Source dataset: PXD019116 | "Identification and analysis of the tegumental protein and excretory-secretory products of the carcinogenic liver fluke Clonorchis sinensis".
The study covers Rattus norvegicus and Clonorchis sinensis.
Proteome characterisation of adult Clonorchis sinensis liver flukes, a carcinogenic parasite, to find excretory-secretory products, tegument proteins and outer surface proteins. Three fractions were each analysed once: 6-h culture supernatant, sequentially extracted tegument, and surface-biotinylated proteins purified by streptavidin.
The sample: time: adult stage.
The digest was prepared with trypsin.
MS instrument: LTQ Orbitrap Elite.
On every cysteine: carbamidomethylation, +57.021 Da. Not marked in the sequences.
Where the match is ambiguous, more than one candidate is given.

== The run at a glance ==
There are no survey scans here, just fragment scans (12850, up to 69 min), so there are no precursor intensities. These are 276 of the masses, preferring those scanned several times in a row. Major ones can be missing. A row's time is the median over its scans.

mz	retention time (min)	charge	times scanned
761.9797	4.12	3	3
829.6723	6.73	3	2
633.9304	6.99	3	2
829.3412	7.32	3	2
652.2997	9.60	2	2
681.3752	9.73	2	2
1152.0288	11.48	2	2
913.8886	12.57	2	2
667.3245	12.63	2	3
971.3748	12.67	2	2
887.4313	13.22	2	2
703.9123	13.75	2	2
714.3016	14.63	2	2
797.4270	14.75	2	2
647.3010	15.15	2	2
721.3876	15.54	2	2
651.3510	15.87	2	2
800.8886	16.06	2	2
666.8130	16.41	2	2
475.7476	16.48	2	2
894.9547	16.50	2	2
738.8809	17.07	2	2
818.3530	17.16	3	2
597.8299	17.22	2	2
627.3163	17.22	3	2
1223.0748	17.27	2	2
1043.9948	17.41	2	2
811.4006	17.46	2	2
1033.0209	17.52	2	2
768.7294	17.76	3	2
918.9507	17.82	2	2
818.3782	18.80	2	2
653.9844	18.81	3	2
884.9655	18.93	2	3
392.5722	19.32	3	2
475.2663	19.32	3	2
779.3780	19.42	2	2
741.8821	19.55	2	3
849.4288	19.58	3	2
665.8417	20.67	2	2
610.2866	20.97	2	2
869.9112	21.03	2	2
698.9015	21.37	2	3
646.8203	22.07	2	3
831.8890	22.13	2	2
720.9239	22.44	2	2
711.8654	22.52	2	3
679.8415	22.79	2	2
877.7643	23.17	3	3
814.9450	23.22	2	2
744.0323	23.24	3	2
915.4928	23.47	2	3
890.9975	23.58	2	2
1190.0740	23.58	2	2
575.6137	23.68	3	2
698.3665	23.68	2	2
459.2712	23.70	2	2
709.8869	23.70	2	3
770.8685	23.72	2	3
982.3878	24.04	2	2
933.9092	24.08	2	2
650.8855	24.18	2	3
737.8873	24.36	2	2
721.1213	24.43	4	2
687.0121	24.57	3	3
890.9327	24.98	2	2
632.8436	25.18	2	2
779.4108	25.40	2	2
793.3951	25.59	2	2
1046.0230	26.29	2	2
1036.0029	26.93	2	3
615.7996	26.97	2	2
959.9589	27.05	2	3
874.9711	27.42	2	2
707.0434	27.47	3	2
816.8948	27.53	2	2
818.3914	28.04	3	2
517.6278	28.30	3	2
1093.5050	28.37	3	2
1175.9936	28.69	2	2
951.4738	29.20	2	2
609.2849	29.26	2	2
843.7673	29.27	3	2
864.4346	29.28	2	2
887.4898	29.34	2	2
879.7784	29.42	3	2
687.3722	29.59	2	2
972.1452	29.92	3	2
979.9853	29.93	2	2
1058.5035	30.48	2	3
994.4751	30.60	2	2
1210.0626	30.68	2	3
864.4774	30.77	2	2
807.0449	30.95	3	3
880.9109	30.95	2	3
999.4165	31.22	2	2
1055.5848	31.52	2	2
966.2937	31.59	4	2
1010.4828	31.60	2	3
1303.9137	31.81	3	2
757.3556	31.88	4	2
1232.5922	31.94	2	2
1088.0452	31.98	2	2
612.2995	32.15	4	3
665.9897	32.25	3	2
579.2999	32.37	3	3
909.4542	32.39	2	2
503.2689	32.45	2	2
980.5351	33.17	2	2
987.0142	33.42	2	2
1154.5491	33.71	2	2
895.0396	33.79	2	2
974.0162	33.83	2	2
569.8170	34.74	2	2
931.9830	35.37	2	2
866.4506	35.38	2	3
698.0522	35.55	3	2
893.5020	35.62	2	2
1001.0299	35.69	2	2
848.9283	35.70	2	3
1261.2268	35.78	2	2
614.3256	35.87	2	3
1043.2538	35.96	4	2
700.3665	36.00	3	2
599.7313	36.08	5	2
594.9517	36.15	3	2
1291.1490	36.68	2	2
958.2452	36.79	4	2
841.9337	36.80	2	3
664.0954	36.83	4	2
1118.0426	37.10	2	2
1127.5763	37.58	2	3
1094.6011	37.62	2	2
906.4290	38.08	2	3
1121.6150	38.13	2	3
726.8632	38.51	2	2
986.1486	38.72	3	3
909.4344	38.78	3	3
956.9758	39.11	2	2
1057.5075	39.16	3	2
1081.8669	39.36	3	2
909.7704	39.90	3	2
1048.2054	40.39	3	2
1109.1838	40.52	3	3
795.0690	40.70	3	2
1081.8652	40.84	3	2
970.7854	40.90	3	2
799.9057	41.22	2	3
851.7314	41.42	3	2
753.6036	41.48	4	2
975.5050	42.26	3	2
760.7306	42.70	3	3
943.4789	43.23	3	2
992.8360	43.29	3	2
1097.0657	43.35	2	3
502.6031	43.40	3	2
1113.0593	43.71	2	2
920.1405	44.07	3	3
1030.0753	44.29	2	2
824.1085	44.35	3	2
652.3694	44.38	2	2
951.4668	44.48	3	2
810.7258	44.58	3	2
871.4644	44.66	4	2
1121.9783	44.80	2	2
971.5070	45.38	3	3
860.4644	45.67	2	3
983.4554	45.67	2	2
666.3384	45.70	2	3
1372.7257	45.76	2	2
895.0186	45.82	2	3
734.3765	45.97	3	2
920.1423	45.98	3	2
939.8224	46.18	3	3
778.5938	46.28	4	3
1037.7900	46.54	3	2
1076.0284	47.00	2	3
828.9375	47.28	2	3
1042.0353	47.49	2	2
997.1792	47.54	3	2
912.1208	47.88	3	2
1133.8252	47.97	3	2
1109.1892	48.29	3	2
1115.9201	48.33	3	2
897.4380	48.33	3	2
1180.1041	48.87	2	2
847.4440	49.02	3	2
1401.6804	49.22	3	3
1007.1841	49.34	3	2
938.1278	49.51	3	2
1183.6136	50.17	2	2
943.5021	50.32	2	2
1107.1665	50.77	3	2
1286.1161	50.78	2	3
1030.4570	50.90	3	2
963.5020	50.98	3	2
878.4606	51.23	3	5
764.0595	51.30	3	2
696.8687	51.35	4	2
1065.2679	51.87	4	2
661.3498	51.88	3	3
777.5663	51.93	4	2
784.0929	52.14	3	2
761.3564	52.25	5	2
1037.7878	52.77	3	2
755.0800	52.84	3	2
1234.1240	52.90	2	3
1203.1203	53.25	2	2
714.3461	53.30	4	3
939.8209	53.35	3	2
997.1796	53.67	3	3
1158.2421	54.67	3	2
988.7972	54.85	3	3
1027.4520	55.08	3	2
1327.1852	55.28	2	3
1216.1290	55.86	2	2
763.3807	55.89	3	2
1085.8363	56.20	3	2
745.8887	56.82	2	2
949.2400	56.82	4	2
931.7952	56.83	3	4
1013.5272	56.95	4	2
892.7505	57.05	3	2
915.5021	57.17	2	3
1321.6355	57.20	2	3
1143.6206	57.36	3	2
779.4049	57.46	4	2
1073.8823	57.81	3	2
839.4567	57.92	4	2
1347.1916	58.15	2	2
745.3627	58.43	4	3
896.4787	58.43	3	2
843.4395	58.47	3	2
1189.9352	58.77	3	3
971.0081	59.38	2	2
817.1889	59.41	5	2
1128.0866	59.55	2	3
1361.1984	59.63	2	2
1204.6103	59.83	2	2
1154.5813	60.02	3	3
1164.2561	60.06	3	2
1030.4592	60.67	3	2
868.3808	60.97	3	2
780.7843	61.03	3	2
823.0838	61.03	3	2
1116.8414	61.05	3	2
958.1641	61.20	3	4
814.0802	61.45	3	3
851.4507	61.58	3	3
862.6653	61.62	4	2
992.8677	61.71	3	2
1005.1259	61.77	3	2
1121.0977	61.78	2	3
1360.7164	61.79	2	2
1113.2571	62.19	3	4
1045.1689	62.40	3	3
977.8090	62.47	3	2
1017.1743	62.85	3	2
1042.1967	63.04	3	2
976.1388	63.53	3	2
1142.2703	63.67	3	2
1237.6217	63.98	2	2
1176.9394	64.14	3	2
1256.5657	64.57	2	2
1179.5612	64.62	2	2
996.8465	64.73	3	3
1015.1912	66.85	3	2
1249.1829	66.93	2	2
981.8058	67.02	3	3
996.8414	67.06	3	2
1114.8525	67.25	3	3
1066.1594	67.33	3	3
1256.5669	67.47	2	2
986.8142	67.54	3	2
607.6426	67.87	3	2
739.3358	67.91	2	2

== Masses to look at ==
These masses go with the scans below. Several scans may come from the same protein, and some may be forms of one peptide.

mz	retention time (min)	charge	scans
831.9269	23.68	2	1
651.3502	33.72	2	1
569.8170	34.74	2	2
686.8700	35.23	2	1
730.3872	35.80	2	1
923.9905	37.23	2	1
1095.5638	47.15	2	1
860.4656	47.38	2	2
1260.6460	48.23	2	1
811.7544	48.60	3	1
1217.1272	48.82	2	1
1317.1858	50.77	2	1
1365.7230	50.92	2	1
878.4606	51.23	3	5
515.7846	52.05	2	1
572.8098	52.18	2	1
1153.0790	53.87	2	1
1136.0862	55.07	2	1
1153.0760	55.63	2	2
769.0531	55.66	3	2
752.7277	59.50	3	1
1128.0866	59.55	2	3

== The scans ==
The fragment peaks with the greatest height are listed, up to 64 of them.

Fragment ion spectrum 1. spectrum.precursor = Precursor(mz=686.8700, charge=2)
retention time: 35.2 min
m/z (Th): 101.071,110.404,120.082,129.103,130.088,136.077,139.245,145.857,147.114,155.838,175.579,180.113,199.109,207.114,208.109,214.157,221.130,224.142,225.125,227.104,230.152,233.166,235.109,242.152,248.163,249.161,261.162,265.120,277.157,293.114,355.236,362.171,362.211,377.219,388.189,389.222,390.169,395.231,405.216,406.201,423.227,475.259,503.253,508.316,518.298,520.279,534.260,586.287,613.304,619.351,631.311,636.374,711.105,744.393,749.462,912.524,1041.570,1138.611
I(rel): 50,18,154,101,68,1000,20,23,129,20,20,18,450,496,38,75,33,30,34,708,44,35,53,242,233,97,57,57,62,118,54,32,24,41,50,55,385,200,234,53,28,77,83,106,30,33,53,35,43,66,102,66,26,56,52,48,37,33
Putative peptide: AYPEYIQLFTK - confident
Labelled peaks: 136.077 [Imm-Y] | 227.104 [internal PE] | 207.114 [a2] | 199.109 [internal PE-CO] | 390.169 [internal YPE] | 242.152 [internal IQ] | 405.216 [internal YIQ] | 248.163 [y2] | 395.231 [y3] | 120.082 [Imm-F] | 147.114 [y1] | 293.114 [internal EY] | 508.316 [y4] | 631.311 [internal PEYIQ] | 129.103 [y1-H2O] | 249.161 [internal YI-CO] | 503.253 [internal PEYI] | 214.157 [internal IQ-CO] | 130.088 [y1-NH3] | 636.374 [y5] | 619.351 [y5-NH3] | 277.157 [internal YI] | 265.120 [internal EY-CO] | 261.162 [internal LF] | 744.393 [internal PEYIQL] | 389.222 [internal QLF] | 355.236 [internal IQL] | 534.260 [internal EYIQ] | 235.109 [b2] | 406.201 [internal EYI] | 749.462 [y6] | 101.071 [Imm-Q] | 388.189 [internal EYI-H2O] | 912.524 [y7] | 230.152 [y2-H2O] | 377.219 [y3-H2O] | 1041.570 [y8] | 233.166 [internal LF-CO] | 1138.611 [y9] | 518.298 [internal YIQL] | 362.211 [internal LFT]

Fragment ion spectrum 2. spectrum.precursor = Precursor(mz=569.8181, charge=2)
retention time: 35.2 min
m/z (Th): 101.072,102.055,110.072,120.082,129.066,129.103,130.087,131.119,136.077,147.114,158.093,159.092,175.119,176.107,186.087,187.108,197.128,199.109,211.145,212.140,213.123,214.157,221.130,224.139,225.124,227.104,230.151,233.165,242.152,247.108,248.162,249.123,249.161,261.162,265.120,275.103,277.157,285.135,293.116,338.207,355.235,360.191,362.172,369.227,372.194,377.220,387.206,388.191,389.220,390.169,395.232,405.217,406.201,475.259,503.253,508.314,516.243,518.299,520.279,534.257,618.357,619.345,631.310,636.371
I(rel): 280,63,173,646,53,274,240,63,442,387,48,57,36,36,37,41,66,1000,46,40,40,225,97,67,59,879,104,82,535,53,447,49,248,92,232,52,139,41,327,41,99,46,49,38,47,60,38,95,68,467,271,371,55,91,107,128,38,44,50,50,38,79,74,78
Against scan 1, this peptide measures about 234.10 Da lighter. Shared peaks include scan 1's y1, y2, y3, y4 and y5.
Putative peptide: PEYIQLFTK - confident
Labelled peaks: 199.109 [a2] | 227.104 [b2] | 120.082 [Imm-F] | 242.152 [internal IQ] | 390.169 [b3] | 248.162 [y2] | 136.077 [Imm-Y] | 147.114 [y1] | 405.217 [internal YIQ] | 293.116 [internal EY] | 101.072 [Imm-Q] | 129.103 [y1-H2O] | 395.232 [y3] | 249.161 [internal YI-CO] | 130.087 [y1-NH3] | 265.120 [internal EY-CO] | 214.157 [internal IQ-CO] | 277.157 [internal YI] | 508.314 [y4] | 503.253 [b4] | 230.151 [y2-H2O] | 355.235 [internal IQL] | 221.130 [internal FT-CO] | 388.191 [internal EYI-H2O] | 261.162 [internal LF] | 475.259 [a4] | 233.165 [internal LF-CO] | 619.345 [y5-NH3] | 636.371 [y5] | 631.310 [b5] | 389.220 [internal QLF] | 102.055 [Imm-E] | 377.220 [y3-H2O] | 406.201 [internal EYI] | 275.103 [internal EY-H2O] | 534.257 [internal EYIQ] | 249.123 [internal FT] | 362.172 [a3] | 518.299 [internal YIQL]

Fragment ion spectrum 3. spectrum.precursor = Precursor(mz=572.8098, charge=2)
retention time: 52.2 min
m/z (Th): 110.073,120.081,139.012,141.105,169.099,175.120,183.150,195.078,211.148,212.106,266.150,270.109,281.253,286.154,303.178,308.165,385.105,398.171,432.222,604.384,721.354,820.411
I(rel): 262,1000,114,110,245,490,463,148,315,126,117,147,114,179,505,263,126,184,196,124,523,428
Putative peptide: NPLVSTTEQR - confident
Labelled peaks: 721.354 [y6] | 303.178 [y2] | 175.120 [y1] | 820.411 [y7] | 308.165 [b3-NH3] | 432.222 [y3] | 286.154 [y2-NH3] | 195.078 [b2-NH3] | 212.106 [b2]

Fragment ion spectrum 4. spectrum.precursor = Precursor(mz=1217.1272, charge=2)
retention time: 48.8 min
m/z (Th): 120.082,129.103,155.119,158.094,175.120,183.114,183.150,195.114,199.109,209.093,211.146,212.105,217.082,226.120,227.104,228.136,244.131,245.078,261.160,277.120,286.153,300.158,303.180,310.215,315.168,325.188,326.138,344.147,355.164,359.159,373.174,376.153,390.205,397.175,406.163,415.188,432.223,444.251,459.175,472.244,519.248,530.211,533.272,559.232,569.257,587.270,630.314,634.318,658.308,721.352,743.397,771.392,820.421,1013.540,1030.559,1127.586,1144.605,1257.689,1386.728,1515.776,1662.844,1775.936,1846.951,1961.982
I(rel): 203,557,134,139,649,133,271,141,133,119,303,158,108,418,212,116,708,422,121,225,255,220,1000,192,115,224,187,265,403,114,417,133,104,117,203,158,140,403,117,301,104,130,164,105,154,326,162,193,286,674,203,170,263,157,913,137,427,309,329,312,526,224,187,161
Against scan 3, the neutral mass is about 1288.63 Da heavier. The peaks in common include that scan's y1, y2, y3, y6 and y7.
Putative peptide: KDEVDALFEELNPLVSTTEQR - confident
Labelled peaks: 303.180 [y2] | 1030.559 [y9] | 244.131 [b2] | 721.352 [y6] | 175.120 [y1] | 1662.844 [y14] | 1144.605 [y10] | 245.078 [internal DE] | 226.120 [b2-H2O] | 373.174 [b3] | 444.251 [a4] | 355.164 [b3-H2O] | 1386.728 [y12] | 587.270 [b5] | 1515.776 [y13] | 1257.689 [y11] | 211.146 [internal PL] | 472.244 [b4] | 658.308 [b6] | 183.150 [internal PL-CO] | 344.147 [internal DEV] | 820.421 [y7] | 286.153 [y2-NH3] | 277.120 [internal FE] | 1775.936 [y15] | 325.188 [internal LNP] | 300.158 [internal DAL] | 227.104 [b2-NH3] | 406.163 [internal FEE] | 743.397 [a7] | 120.082 [Imm-F] | 634.318 [y5] | 310.215 [internal PLV] | 326.138 [internal DEV-H2O] | 1846.951 [y16] | 771.392 [b7] | 533.272 [y4] | 630.314 [a6] | 1961.982 [y17] | 415.188 [internal EVDA] | 212.105 [internal NP] | 1013.540 [y9-NH3] | 569.257 [b5-H2O] | 432.223 [y3] | 158.094 [y1-NH3] | 1127.586 [y10-NH3] | 261.160 [internal LF] | 459.175 [internal DEVD] | 228.136 [internal LN] | 359.159 [internal TEQ] | 217.082 [internal DE-CO] | 390.205 [internal LFE] | 519.248 [internal LFEE]

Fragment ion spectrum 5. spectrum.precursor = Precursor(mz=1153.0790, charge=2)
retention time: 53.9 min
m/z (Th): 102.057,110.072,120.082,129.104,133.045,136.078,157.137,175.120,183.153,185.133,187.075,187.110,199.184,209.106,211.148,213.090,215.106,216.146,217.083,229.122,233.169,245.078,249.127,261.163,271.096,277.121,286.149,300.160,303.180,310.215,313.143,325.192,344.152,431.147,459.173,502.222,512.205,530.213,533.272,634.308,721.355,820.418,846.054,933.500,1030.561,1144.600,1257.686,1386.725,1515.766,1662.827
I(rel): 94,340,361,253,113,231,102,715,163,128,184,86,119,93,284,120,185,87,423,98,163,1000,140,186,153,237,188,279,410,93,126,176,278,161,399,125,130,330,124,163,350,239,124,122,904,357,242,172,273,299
Relative to scan 4, the neutral mass is about 128.10 Da lighter. Recurring here: scan 4's y6, y7, y9, y10, y11, y12, y13 and y14. Shifted by that mass: scan 4's b3 to 245.078 (b2 here), b4 to 344.152 (b3 here), b5 to 459.173 (b4 here), b6 to 530.213 (b5 here).
Putative peptide: DEVDALFEELNPLVSTTEQR - confident
Labelled peaks: 245.078 [b2] | 1030.561 [y9] | 175.120 [y1] | 217.083 [a2] | 303.180 [y2] | 459.173 [b4] | 120.082 [Imm-F] | 1144.600 [y10] | 721.355 [y6] | 530.213 [b5] | 1662.827 [y14] | 344.152 [b3] | 1515.766 [y13] | 1257.686 [y11] | 820.418 [y7] | 277.121 [internal FE] | 286.149 [y2-NH3] | 261.163 [internal LF] | 1386.725 [y12] | 634.308 [y5] | 512.205 [b5-H2O] | 533.272 [y4] | 933.500 [y8] | 310.215 [internal PLV] | 187.110 [internal VS]

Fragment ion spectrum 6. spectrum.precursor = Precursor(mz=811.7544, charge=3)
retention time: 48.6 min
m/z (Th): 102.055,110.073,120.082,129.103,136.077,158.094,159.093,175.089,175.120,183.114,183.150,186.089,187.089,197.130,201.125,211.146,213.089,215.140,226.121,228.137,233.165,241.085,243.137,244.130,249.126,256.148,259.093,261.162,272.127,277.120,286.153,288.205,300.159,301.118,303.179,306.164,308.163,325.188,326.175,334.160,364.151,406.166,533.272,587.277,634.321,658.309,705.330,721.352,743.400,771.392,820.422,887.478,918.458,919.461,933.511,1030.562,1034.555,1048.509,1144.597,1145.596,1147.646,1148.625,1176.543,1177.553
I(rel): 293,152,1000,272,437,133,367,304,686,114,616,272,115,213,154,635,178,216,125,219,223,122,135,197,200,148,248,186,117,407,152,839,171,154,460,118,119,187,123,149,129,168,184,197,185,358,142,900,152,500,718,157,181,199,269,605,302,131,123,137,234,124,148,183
The same neutral mass as scan 4, at another charge and at about the same time. Shared peaks include scan 4's y1, y2, y4, y5, y6, y7, y9 and y10.
Putative peptide: KDEVDALFEELNPLVSTTEQR - confident
Labelled peaks: 120.082 [Imm-F] | 721.352 [y6] | 820.422 [y7] | 175.120 [y1] | 211.146 [internal PL] | 183.150 [internal PL-CO] | 1030.562 [y9] | 771.392 [b7] | 303.179 [y2] | 277.120 [internal FE] | 658.309 [b6] | 102.055 [Imm-E] | 933.511 [y8] | 259.093 [internal EE] | 233.165 [internal LF-CO] | 228.137 [internal LN] | 215.140 [internal EL-CO] | 249.126 [internal FE-CO] | 919.461 [b8 13C] | 587.277 [b5] | 244.130 [b2] | 325.188 [internal LNP] | 261.162 [internal LF] | 634.321 [y5] | 533.272 [y4] | 1177.553 [b10 13C] | 918.458 [b8] | 300.159 [internal DAL] | 406.166 [internal FEE] | 743.400 [a7] | 286.153 [y2-NH3] | 1176.543 [b10] | 1145.596 [y10 13C] | 243.137 [internal EL] | 158.094 [y1-NH3] | 226.121 [b2-H2O] | 1144.597 [y10] | 241.085 [internal EE-H2O] | 187.089 [b3 2+]

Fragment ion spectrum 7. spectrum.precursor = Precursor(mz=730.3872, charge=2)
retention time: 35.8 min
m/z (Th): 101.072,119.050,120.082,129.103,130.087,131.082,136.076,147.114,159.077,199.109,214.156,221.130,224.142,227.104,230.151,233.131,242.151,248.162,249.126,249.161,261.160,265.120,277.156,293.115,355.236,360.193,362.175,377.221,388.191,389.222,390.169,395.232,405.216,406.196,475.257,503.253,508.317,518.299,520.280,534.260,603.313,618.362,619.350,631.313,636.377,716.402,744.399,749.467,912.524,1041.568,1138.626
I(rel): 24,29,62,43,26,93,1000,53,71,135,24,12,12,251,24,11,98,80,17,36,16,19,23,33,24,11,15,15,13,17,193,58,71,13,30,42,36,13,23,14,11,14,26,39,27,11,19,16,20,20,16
Against scan 1, this peptide measures about 87.03 Da heavier. Shared peaks include scan 1's y2, y3, y4, y5, y6, y7, y8 and y9.
Putative peptide: SAYPEYIQLFTK - confident
Labelled peaks: 136.076 [Imm-Y] | 227.104 [internal PE] | 390.169 [internal YPE] | 199.109 [internal PE-CO] | 242.151 [internal IQ] | 131.082 [a2] | 248.162 [y2] | 159.077 [b2] | 405.216 [internal YIQ] | 120.082 [Imm-F] | 395.232 [y3] | 147.114 [y1] | 129.103 [y1-H2O] | 503.253 [internal PEYI] | 631.313 [internal PEYIQ] | 249.161 [internal YI-CO] | 508.317 [y4] | 293.115 [internal EY] | 636.377 [y5] | 130.087 [y1-NH3] | 619.350 [y5-NH3] | 355.236 [internal IQL] | 101.072 [Imm-Q] | 230.151 [y2-H2O] | 214.156 [internal IQ-CO] | 277.156 [internal YI] | 912.524 [y7] | 1041.568 [y8] | 744.399 [internal PEYIQL] | 265.120 [internal EY-CO] | 389.222 [internal QLF] | 249.126 [internal FT] | 1138.626 [y9] | 749.467 [y6] | 261.160 [internal LF] | 377.221 [y3-H2O] | 534.260 [internal EYIQ] | 618.362 [y5-H2O] | 518.299 [internal YIQL] | 221.130 [internal FT-CO]

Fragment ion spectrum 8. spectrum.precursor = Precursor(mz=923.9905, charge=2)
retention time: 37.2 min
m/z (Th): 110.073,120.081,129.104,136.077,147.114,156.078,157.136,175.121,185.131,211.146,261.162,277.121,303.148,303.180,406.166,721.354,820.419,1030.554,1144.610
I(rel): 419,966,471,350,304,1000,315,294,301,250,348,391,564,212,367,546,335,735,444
Relative to scan 5, the neutral mass is about 458.18 Da lighter. The peaks in common include scan 5's y1, y2, y6, y7, y9 and y10.
Putative peptide: ALFEELNPLVSTTEQR - probable
Labelled peaks: 120.081 [Imm-F] | 1030.554 [y9] | 721.354 [y6] | 1144.610 [y10] | 277.121 [internal FE] | 406.166 [internal FEE] | 261.162 [internal LF] | 820.419 [y7] | 157.136 [a2] | 185.131 [b2] | 175.121 [y1] | 211.146 [internal PL] | 303.180 [y2]

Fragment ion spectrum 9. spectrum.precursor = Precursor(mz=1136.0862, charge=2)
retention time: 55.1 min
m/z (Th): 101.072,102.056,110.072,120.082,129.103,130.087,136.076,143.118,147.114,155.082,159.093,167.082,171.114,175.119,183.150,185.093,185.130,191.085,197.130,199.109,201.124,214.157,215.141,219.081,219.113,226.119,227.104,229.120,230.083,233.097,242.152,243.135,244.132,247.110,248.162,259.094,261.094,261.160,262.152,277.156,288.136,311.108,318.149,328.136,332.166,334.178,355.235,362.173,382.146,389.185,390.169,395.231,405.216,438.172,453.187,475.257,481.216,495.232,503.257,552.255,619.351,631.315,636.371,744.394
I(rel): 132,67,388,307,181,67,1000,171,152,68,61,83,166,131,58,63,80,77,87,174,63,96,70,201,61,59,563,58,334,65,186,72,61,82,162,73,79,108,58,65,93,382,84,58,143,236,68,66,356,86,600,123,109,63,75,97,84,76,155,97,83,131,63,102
Against scan 7, the neutral mass is about 811.40 Da heavier. Shared peaks include scan 7's y1, y2, y3 and y5.
Putative peptide: AVYM[+15.9949]ALFSAYPEYIQLFTK - probable
Labelled peaks: 136.076 [Imm-Y] | 390.169 [internal YPE] | 382.146 [internal YM[+15.9949]A] | 120.082 [Imm-F] | 334.178 [b3] | 129.103 [y1-H2O] | 143.118 [a2] | 171.114 [b2] | 248.162 [y2] | 503.257 [internal PEYI] | 147.114 [y1] | 332.166 [internal M[+15.9949]AL] | 101.072 [Imm-Q] | 631.315 [internal PEYIQ] | 395.231 [y3] | 405.216 [internal YIQ] | 744.394 [internal PEYIQL] | 552.255 [b5] | 481.216 [b4] | 619.351 [y5-NH3] | 495.232 [internal YM[+15.9949]AL] | 355.235 [internal IQL] | 102.056 [Imm-E] | 130.087 [y1-NH3] | 636.371 [y5]

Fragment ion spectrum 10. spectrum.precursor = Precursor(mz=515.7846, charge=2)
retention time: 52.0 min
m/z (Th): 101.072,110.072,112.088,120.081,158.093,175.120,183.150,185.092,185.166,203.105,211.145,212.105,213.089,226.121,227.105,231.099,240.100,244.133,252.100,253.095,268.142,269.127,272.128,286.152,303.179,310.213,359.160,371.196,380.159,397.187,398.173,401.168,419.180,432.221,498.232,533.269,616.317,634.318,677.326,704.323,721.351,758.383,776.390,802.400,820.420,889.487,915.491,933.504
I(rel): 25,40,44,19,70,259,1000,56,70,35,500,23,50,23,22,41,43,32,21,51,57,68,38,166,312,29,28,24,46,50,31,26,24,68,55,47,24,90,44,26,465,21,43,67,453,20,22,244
Relative to scan 3, the neutral mass is about 114.05 Da lighter. Recurring here: scan 3's y1, y2, y3, y6 and y7.
Putative peptide: PLVSTTEQR - confident
Labelled peaks: 183.150 [a2] | 211.145 [b2] | 721.351 [y6] | 820.420 [y7] | 303.179 [y2] | 175.120 [y1] | 933.504 [y8] | 286.152 [y2-NH3] | 634.318 [y5] | 158.093 [y1-NH3] | 432.221 [y3] | 185.092 [internal TT-H2O] | 213.089 [internal TE-H2O] | 533.269 [y4] | 112.088 [Imm-R-NH3] | 231.099 [internal TE] | 203.105 [internal TT] | 310.213 [b3] | 359.160 [internal TEQ] | 704.323 [y6-NH3] | 101.072 [Imm-Q] | 419.180 [internal STTE] | 915.491 [y8-H2O]

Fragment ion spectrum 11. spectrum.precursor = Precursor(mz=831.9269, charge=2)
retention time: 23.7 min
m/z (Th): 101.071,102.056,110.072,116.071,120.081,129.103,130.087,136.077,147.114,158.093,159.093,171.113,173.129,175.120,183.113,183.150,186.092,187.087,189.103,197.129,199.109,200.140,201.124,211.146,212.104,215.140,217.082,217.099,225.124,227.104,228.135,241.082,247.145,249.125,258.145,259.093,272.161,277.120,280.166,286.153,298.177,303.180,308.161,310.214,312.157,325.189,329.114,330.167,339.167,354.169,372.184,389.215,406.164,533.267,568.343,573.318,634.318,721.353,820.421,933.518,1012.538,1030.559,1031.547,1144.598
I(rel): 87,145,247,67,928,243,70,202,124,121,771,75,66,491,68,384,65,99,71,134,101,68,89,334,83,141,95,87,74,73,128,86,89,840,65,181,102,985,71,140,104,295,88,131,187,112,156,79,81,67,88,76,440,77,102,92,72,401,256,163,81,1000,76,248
Compared with scan 8, this peptide measures about 184.13 Da lighter. The peaks in common include that scan's y1, y2, y6, y7, y9 and y10.
Putative peptide: FEELNPLVSTTEQR - confident
Labelled peaks: 1030.559 [y9] | 277.120 [b2] | 120.081 [Imm-F] | 249.125 [a2] | 175.120 [y1] | 406.164 [b3] | 721.353 [y6] | 183.150 [internal PL-CO] | 211.146 [internal PL] | 303.180 [y2] | 820.421 [y7] | 1144.598 [y10] | 259.093 [internal EE] | 102.056 [Imm-E] | 286.153 [y2-NH3] | 310.214 [internal PLV] | 228.135 [internal LN] | 158.093 [y1-NH3] | 325.189 [internal LNP] | 101.071 [Imm-Q] | 241.082 [internal EE-H2O] | 212.104 [internal NP] | 533.267 [y4] | 634.318 [y5] | 200.140 [internal LN-CO]

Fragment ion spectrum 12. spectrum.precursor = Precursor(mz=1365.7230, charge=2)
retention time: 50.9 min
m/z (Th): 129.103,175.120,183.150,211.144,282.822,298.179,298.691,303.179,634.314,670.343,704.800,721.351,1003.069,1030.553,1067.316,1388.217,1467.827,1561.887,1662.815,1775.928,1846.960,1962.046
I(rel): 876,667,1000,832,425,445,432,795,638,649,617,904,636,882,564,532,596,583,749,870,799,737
Against scan 6, this peptide measures about 297.19 Da heavier. The peaks in common include that scan's y1, y2, y5, y6 and y9.
Putative peptide: PLSKDEVDALFEELNPLVSTTEQR - probable
Labelled peaks: 183.150 [a2] | 721.351 [y6] | 1030.553 [y9] | 1775.928 [y15] | 211.144 [b2] | 1846.960 [y16] | 303.179 [y2] | 175.120 [y1] | 670.343 [b6] | 634.314 [y5] | 298.179 [b3]

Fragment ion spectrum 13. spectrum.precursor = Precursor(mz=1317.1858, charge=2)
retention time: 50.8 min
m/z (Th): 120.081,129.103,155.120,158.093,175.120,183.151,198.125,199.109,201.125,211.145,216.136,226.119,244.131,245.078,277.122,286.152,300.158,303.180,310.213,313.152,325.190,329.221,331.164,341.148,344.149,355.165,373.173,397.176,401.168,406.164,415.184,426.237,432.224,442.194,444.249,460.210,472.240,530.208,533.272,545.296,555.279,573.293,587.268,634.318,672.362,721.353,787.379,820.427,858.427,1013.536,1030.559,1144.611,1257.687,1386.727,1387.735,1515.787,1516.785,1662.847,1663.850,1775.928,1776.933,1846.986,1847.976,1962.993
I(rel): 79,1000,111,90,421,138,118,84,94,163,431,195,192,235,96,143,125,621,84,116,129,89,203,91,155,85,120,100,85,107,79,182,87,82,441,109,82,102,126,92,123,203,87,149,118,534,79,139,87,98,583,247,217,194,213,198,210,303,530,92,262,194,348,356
Relative to scan 12, the neutral mass is about 97.07 Da lighter. Recurring here: scan 12's y1, y2, y5, y6, y9, y15 and y16.
Putative peptide: LSKDEVDALFEELNPLVSTTEQR - confident
Labelled peaks: 303.180 [y2] | 1030.559 [y9] | 721.353 [y6] | 1663.850 [y14 13C] | 444.249 [b4] | 216.136 [internal SK] | 175.120 [y1] | 1847.976 [y16 13C] | 1662.847 [y14] | 1144.611 [y10] | 245.078 [internal DE] | 1257.687 [y11] | 1387.735 [y12 13C] | 1516.785 [y13 13C] | 573.293 [b5] | 331.164 [internal SKD] | 1515.787 [y13] | 1386.727 [y12] | 1846.986 [y16] | 244.131 [internal KD] | 426.237 [b4-H2O] | 211.145 [internal PL] | 344.149 [internal DEV] | 634.318 [y5] | 286.152 [y2-NH3] | 820.427 [y7] | 183.151 [internal PL-CO] | 325.190 [internal LNP] | 533.272 [y4] | 300.158 [internal DAL] | 555.279 [b5-H2O] | 373.173 [internal KDE] | 198.125 [internal SK-H2O] | 672.362 [b6] | 313.152 [internal SKD-H2O] | 460.210 [internal SKDE] | 406.164 [internal FEE] | 1013.536 [y9-NH3] | 277.122 [internal FE] | 201.125 [b2] | 1775.928 [y15] | 545.296 [a5] | 158.093 [y1-NH3] | 329.221 [b3] | 858.427 [b8] | 432.224 [y3] | 355.165 [internal KDE-H2O] | 310.213 [internal PLV] | 120.081 [Imm-F] | 415.184 [internal EVDA]

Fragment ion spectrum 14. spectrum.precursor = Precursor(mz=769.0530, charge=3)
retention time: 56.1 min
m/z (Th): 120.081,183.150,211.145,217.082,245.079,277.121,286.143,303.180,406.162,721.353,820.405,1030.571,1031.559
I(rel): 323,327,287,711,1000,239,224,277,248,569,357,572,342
The same neutral mass as scan 5, at another charge, but 2 min later. Shared peaks include scan 5's b2, y2 and y6.
Putative peptide: DEVDALFEELNPLVSTTEQR - probable
Labelled peaks: 245.079 [b2] | 217.082 [a2] | 721.353 [y6] | 183.150 [internal PL-CO] | 120.081 [Imm-F] | 211.145 [internal PL] | 303.180 [y2] | 406.162 [internal FEE] | 277.121 [internal FE] | 286.143 [internal VDA]

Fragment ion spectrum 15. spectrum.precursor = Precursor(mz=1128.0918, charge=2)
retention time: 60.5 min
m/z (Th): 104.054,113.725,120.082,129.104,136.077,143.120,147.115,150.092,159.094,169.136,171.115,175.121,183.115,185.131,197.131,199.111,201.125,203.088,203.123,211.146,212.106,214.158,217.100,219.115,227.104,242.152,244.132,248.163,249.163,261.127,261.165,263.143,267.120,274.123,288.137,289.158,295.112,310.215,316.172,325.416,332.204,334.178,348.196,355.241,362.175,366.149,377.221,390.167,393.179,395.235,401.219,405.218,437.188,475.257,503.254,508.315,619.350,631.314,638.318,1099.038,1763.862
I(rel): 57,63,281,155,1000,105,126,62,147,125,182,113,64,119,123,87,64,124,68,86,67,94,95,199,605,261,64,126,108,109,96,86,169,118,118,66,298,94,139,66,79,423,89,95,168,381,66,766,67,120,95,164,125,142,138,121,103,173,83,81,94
Compared with scan 9, this peptide measures about 15.99 Da lighter. Shared peaks include scan 9's b2, b3, y1, y2 and y3.
Putative peptide: AVYMALFSAYPEYIQLFTK - probable
Labelled peaks: 136.077 [Imm-Y] | 390.167 [internal YPE] | 334.178 [b3] | 366.149 [internal YMA] | 120.082 [Imm-F] | 171.115 [b2] | 631.314 [internal PEYIQ] | 405.218 [internal YIQ] | 129.104 [y1-H2O] | 316.172 [b3-H2O] | 503.254 [internal PEYI] | 248.163 [y2] | 147.115 [y1] | 508.315 [y4] | 395.235 [y3] | 143.120 [a2] | 619.350 [y5-NH3] | 355.241 [internal IQL] | 348.196 [internal LFS] | 377.221 [y3-H2O] | 104.054 [Imm-M]

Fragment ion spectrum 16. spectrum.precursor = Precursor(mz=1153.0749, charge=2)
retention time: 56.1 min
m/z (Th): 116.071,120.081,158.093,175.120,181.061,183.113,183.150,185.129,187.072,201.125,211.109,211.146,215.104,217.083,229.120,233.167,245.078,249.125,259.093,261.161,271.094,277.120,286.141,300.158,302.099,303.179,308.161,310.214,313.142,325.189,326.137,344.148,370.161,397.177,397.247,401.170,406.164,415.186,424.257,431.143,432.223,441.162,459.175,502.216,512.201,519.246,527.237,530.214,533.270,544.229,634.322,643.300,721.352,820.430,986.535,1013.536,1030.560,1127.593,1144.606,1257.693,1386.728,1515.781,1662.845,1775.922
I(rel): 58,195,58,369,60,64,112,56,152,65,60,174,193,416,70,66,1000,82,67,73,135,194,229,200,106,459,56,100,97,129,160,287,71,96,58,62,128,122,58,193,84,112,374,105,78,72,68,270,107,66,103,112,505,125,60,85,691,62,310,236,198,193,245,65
The same neutral mass as scan 14, at another charge and at about the same time. Recurring here: that scan's b2, y2 and y6.
Putative peptide: DEVDALFEELNPLVSTTEQR - confident
Labelled peaks: 245.078 [b2] | 1030.560 [y9] | 721.352 [y6] | 303.179 [y2] | 217.083 [a2] | 459.175 [b4] | 175.120 [y1] | 1144.606 [y10] | 344.148 [b3] | 530.214 [b5] | 1662.845 [y14] | 1257.693 [y11] | 286.141 [internal VDA] | 300.158 [internal DAL] | 1386.728 [y12] | 120.081 [Imm-F] | 277.120 [internal FE] | 1515.781 [y13] | 215.104 [internal VD] | 211.146 [internal PL] | 326.137 [b3-H2O] | 187.072 [internal DA] | 325.189 [internal LNP] | 406.164 [internal FEE] | 820.430 [y7] | 415.186 [internal EVDA] | 643.300 [b6] | 441.162 [b4-H2O] | 183.150 [internal PL-CO] | 533.270 [y4] | 502.216 [a5] | 634.322 [y5] | 310.214 [internal PLV] | 1013.536 [y9-NH3] | 432.223 [y3] | 249.125 [internal FE-CO] | 512.201 [b5-H2O] | 261.161 [internal LF] | 519.246 [internal LFEE] | 229.120 [internal EV] | 259.093 [internal EE] | 233.167 [internal LF-CO] | 1775.922 [y15] | 201.125 [internal EV-CO] | 211.109 [internal EV-H2O] | 424.257 [internal NPLV] | 158.093 [y1-NH3] | 397.247 [internal PLVS] | 185.129 [internal AL]

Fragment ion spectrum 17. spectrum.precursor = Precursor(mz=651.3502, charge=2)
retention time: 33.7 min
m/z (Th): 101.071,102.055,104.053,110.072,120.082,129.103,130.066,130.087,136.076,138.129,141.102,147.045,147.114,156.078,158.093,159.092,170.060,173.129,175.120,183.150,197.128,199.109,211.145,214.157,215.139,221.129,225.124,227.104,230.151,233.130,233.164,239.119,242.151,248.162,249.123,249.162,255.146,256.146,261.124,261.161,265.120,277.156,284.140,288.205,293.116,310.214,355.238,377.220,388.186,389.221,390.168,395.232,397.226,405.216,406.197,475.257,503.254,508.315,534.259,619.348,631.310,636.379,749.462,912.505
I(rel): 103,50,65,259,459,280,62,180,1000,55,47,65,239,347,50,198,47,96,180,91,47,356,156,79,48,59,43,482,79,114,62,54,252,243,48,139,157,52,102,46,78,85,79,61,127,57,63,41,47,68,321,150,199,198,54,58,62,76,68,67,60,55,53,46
Compared with scan 1, the neutral mass is about 71.04 Da lighter. The peaks in common include that scan's y1, y2, y3, y4, y5 and y6.
Putative peptide: YPEYIQLFTK - confident
Labelled peaks: 136.076 [Imm-Y] | 120.082 [Imm-F] | 390.168 [b3] | 129.103 [y1-H2O] | 248.162 [y2] | 147.114 [y1] | 405.216 [internal YIQ] | 130.087 [y1-NH3] | 395.232 [y3] | 233.130 [a2] | 101.071 [Imm-Q] | 261.124 [b2] | 230.151 [y2-H2O] | 508.315 [y4] | 534.259 [internal EYIQ] | 389.221 [internal QLF] | 619.348 [y5-NH3] | 355.238 [internal IQL] | 503.254 [internal PEYI] | 631.310 [internal PEYIQ] | 636.379 [y5] | 406.197 [internal EYI] | 749.462 [y6] | 102.055 [Imm-E] | 388.186 [internal EYI-H2O] | 377.220 [y3-H2O]

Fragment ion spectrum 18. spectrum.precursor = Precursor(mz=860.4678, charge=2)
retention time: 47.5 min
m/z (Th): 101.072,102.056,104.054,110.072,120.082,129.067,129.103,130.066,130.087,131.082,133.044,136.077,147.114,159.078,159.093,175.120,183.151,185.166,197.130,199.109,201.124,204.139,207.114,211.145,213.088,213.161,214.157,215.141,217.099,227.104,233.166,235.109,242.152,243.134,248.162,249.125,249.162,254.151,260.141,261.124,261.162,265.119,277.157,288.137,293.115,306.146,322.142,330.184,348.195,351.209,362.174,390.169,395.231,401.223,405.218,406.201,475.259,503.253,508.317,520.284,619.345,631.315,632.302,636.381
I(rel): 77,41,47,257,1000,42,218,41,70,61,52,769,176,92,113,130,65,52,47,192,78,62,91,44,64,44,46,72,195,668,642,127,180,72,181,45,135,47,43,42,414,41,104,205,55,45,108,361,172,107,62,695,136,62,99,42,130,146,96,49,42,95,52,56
Against scan 7, this peptide measures about 260.16 Da heavier. The peaks in common include scan 7's y1, y2, y3, y4 and y5.
Putative peptide: LFSAYPEYIQLFTK - confident
Labelled peaks: 120.082 [Imm-F] | 136.077 [Imm-Y] | 390.169 [internal YPE] | 227.104 [internal PE] | 233.166 [a2] | 261.162 [b2] | 330.184 [b3-H2O] | 129.103 [y1-H2O] | 288.137 [internal FSA-H2O] | 217.099 [internal FS-H2O] | 199.109 [internal PE-CO] | 248.162 [y2] | 242.152 [internal IQ] | 147.114 [y1] | 348.195 [b3] | 503.253 [internal PEYI] | 395.231 [y3] | 249.162 [internal YI-CO] | 235.109 [internal FS] | 322.142 [internal SAY] | 277.157 [internal YI] | 405.218 [internal YIQ] | 508.317 [y4] | 631.315 [internal PEYIQ] | 159.078 [internal SA] | 207.114 [internal FS-CO] | 101.072 [Imm-Q] | 130.087 [y1-NH3] | 401.223 [b4-H2O] | 131.082 [internal SA-CO] | 636.381 [y5] | 293.115 [internal EY] | 214.157 [internal IQ-CO] | 306.146 [internal FSA] | 249.125 [internal FT] | 619.345 [y5-NH3] | 406.201 [internal EYI] | 261.124 [internal YP] | 102.056 [Imm-E] | 265.119 [internal EY-CO]

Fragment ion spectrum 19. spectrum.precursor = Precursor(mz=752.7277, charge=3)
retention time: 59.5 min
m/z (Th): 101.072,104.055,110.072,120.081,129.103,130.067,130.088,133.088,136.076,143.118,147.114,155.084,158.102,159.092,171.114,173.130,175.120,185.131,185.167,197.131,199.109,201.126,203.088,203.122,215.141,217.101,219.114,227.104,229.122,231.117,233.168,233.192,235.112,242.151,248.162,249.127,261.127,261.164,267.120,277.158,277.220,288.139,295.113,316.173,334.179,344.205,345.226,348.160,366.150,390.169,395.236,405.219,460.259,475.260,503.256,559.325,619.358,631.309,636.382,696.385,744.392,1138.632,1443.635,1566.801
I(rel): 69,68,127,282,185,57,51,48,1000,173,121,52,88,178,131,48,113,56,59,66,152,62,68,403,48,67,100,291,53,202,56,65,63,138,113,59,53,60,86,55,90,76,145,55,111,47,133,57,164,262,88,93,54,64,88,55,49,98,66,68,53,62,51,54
Putative peptide: AVYMALFSAYPEYIQLFTK as its M+1 isotope - probable
Labelled peaks: 136.076 [Imm-Y] | 120.081 [Imm-F] | 390.169 [internal YPE] | 129.103 [y1-H2O] | 143.118 [a2] | 366.150 [internal YMA] | 171.114 [b2] | 147.114 [y1] | 248.162 [y2] | 334.179 [b3] | 631.309 [internal PEYIQ] | 405.219 [internal YIQ] | 395.236 [y3] | 503.256 [internal PEYI] | 101.072 [Imm-Q] | 104.055 [Imm-M] | 636.382 [y5] | 1138.632 [y9] | 316.173 [b3-H2O] | 130.088 [y1-NH3] | 619.358 [y5-NH3]

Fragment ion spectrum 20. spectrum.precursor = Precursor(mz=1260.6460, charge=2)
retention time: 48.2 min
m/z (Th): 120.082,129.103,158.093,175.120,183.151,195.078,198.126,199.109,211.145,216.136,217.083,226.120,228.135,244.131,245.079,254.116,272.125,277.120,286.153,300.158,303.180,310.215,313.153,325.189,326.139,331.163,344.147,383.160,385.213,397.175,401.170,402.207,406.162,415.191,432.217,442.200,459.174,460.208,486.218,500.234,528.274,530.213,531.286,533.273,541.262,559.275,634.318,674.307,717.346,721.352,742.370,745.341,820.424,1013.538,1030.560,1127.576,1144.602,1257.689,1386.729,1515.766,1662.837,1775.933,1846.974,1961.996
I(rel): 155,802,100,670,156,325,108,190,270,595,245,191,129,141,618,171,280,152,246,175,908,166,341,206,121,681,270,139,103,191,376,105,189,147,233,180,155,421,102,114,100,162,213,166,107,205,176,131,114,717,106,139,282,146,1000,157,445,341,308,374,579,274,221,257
Against scan 6, this peptide measures about 87.04 Da heavier. Shared peaks include scan 6's y1, y2, y4, y5, y6, y7, y9 and y10. Shifted by that mass: scan 6's b2 to 331.163 (b3 here), b5 to 674.307 (b6 here), b6 to 745.341 (b7 here).
Putative peptide: SKDEVDALFEELNPLVSTTEQR - confident
Labelled peaks: 1030.560 [y9] | 303.180 [y2] | 721.352 [y6] | 331.163 [b3] | 175.120 [y1] | 245.079 [internal DE] | 216.136 [b2] | 1662.837 [y14] | 1144.602 [y10] | 460.208 [b4] | 1515.766 [y13] | 313.153 [b3-H2O] | 1257.689 [y11] | 1386.729 [y12] | 820.424 [y7] | 1775.933 [y15] | 211.145 [internal PL] | 344.147 [internal DEV] | 1961.996 [y17] | 286.153 [y2-NH3] | 217.083 [internal DE-CO] | 1846.974 [y16] | 325.189 [internal LNP] | 559.275 [b5] | 199.109 [b2-NH3] | 406.162 [internal FEE] | 442.200 [b4-H2O] | 634.318 [y5] | 300.158 [internal DAL] | 310.215 [internal PLV] | 533.273 [y4] | 1127.576 [y10-NH3] | 183.151 [internal PL-CO] | 459.174 [internal DEVD] | 120.082 [Imm-F] | 277.120 [internal FE] | 1013.538 [y9-NH3] | 244.131 [internal KD] | 745.341 [b7] | 674.307 [b6] | 228.135 [internal LN] | 326.139 [internal DEV-H2O] | 717.346 [a7] | 198.126 [b2-H2O] | 541.262 [b5-H2O] | 158.093 [y1-NH3]

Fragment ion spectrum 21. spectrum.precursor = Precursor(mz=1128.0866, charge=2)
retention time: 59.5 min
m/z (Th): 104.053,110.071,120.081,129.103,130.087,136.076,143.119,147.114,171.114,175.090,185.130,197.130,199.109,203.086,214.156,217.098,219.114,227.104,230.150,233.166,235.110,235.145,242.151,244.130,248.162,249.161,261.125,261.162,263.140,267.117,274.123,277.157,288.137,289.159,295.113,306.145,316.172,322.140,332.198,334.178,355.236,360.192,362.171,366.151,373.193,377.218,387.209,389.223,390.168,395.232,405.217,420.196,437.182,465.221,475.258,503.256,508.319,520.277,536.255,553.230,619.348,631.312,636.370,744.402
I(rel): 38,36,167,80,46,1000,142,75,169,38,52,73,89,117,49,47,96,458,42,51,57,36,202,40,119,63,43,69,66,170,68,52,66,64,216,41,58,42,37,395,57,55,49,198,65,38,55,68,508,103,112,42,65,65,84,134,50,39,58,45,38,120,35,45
The same precursor as scan 15. Recurring here: that scan's b2, b3, y1, y2, y3 and y4.
Putative peptide: AVYMALFSAYPEYIQLFTK - confident
Labelled peaks: 136.076 [Imm-Y] | 390.168 [internal YPE] | 334.178 [b3] | 366.151 [internal YMA] | 171.114 [b2] | 120.081 [Imm-F] | 143.119 [a2] | 503.256 [internal PEYI] | 631.312 [internal PEYIQ] | 248.162 [y2] | 405.217 [internal YIQ] | 395.232 [y3] | 129.103 [y1-H2O] | 147.114 [y1] | 389.223 [internal QLF] | 288.137 [internal FSA-H2O] | 465.221 [b4] | 316.172 [b3-H2O] | 536.255 [b5] | 355.236 [internal IQL] | 508.319 [y4] | 130.087 [y1-NH3] | 553.230 [internal YPEY] | 744.402 [internal PEYIQL] | 230.150 [y2-H2O] | 322.140 [internal SAY] | 306.145 [internal FSA] | 104.053 [Imm-M] | 377.218 [y3-H2O] | 619.348 [y5-NH3] | 332.198 [internal ALF] | 636.370 [y5]

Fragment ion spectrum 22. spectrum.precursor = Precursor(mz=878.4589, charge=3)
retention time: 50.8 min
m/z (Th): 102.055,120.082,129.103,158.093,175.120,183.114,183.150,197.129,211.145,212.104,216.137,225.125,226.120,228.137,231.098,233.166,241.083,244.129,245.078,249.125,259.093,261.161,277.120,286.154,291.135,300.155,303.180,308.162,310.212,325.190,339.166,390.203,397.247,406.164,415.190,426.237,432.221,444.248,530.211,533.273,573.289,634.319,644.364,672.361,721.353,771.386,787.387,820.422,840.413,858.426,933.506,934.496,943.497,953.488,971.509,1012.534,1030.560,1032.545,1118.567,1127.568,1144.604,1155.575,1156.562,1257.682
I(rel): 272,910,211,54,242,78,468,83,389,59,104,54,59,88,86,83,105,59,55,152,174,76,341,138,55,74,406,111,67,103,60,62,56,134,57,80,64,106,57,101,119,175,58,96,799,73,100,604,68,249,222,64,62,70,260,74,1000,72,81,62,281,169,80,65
Same neutral mass as scan 13, at another charge and at about the same time. The peaks in common include scan 13's y3, y4, y5, y6, y7, y9, y10 and y11.
Putative peptide: LSKDEVDALFEELNPLVSTTEQR - confident
Labelled peaks: 1030.560 [y9] | 120.082 [Imm-F] | 721.353 [y6] | 820.422 [y7] | 183.150 [internal PL-CO] | 303.180 [y2] | 211.145 [internal PL] | 277.120 [internal FE] | 1144.604 [y10] | 102.055 [Imm-E] | 971.509 [b9] | 858.426 [b8] | 175.120 [y1] | 933.506 [y8] | 634.319 [y5] | 259.093 [internal EE] | 249.125 [internal FE-CO] | 286.154 [y2-NH3] | 406.164 [internal FEE] | 573.289 [b5] | 444.248 [b4] | 241.083 [internal EE-H2O] | 216.137 [internal SK] | 325.190 [internal LNP] | 533.273 [y4] | 787.387 [b7] | 672.361 [b6] | 228.137 [internal LN] | 231.098 [internal TE] | 233.166 [internal LF-CO] | 426.237 [b4-H2O] | 183.114 [b2-H2O] | 261.161 [internal LF] | 300.155 [internal DAL] | 840.413 [b8-H2O] | 310.212 [internal PLV] | 1257.682 [y11] | 432.221 [y3] | 1127.568 [y10-NH3] | 390.203 [internal LFE] | 244.129 [internal KD] | 212.104 [internal NP] | 644.364 [a6] | 397.247 [internal PLVS] | 245.078 [internal DE] | 158.093 [y1-NH3]

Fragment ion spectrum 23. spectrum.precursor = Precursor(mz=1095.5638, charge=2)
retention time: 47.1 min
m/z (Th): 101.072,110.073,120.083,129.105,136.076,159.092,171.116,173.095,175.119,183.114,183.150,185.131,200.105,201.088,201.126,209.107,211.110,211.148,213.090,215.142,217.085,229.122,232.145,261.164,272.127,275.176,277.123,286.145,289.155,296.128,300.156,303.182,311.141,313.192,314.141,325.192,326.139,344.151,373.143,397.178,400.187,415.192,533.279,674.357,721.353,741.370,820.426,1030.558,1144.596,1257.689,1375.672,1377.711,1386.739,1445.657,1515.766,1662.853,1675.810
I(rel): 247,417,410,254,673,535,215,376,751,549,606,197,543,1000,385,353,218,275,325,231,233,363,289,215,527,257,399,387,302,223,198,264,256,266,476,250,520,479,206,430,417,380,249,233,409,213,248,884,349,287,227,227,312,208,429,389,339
Compared with scan 16, this peptide measures about 115.02 Da lighter. The peaks in common include scan 16's y6, y7, y9, y10, y11, y12, y13 and y14. Moved by the same mass: scan 16's b3 to 229.122 (b2 here), b4 to 344.151 (b3 here).
Putative peptide: EVDALFEELNPLVSTTEQR - confident
Labelled peaks: 1030.558 [y9] | 175.119 [y1] | 326.139 [b3-H2O] | 344.151 [b3] | 397.178 [b4-H2O] | 1515.766 [y13] | 120.083 [Imm-F] | 721.353 [y6] | 1662.853 [y14] | 286.145 [y2-NH3] | 201.126 [a2] | 415.192 [y3-NH3] | 229.122 [b2] | 1144.596 [y10] | 1386.739 [y12] | 1257.689 [y11] | 303.182 [y2] | 325.192 [internal LNP] | 533.279 [y4] | 820.426 [y7] | 101.072 [Imm-Q] | 211.110 [b2-H2O] | 300.156 [internal DAL]

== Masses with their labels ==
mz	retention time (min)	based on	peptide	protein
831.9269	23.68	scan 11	FEELNPLVSTTEQR	Myoglobin (Q8T6J8)
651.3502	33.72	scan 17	YPEYIQLFTK	Myoglobin (Q8T6J8)
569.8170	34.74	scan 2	PEYIQLFTK	Myoglobin (Q8T6J8)
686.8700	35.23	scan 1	AYPEYIQLFTK	Myoglobin (Q8T6J8)
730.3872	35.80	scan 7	SAYPEYIQLFTK	Myoglobin (Q8T6J8)
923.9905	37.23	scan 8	ALFEELNPLVSTTEQR	Myoglobin (Q8T6J8)
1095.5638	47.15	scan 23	EVDALFEELNPLVSTTEQR	Myoglobin (Q8T6J8)
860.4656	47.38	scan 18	LFSAYPEYIQLFTK	Myoglobin (Q8T6J8)
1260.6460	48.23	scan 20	SKDEVDALFEELNPLVSTTEQR	Myoglobin (Q8T6J8)
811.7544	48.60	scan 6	KDEVDALFEELNPLVSTTEQR	Myoglobin (Q8T6J8)
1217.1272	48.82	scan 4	KDEVDALFEELNPLVSTTEQR	Myoglobin (Q8T6J8)
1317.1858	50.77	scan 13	LSKDEVDALFEELNPLVSTTEQR	Myoglobin (Q8T6J8)
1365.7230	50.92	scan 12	PLSKDEVDALFEELNPLVSTTEQR	Myoglobin (Q8T6J8)
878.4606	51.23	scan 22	LSKDEVDALFEELNPLVSTTEQR	Myoglobin (Q8T6J8)
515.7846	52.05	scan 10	PLVSTTEQR	Myoglobin (Q8T6J8)
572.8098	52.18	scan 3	NPLVSTTEQR	Myoglobin (Q8T6J8)
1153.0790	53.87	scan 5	DEVDALFEELNPLVSTTEQR	Myoglobin (Q8T6J8)
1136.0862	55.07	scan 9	AVYM[+15.9949]ALFSAYPEYIQLFTK	Myoglobin (Q8T6J8)
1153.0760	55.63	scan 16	DEVDALFEELNPLVSTTEQR	Myoglobin (Q8T6J8)
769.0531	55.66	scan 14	DEVDALFEELNPLVSTTEQR	Myoglobin (Q8T6J8)
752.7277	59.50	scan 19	AVYMALFSAYPEYIQLFTK as its M+1 isotope	Myoglobin (Q8T6J8)
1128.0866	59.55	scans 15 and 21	AVYMALFSAYPEYIQLFTK	Myoglobin (Q8T6J8)

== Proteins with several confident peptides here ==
- Scans 1, 2, 3, 4, 5, 6, 7, 8, 9, 10, 11, 12, 13, 14, 15, 16, 17, 18, 19, 20, 21, 22 and 23: 16 peptides of Myoglobin (CSKR_112293, Q8T6J8). These scans cover residues 3-26 and 32-50 of its 150 residues.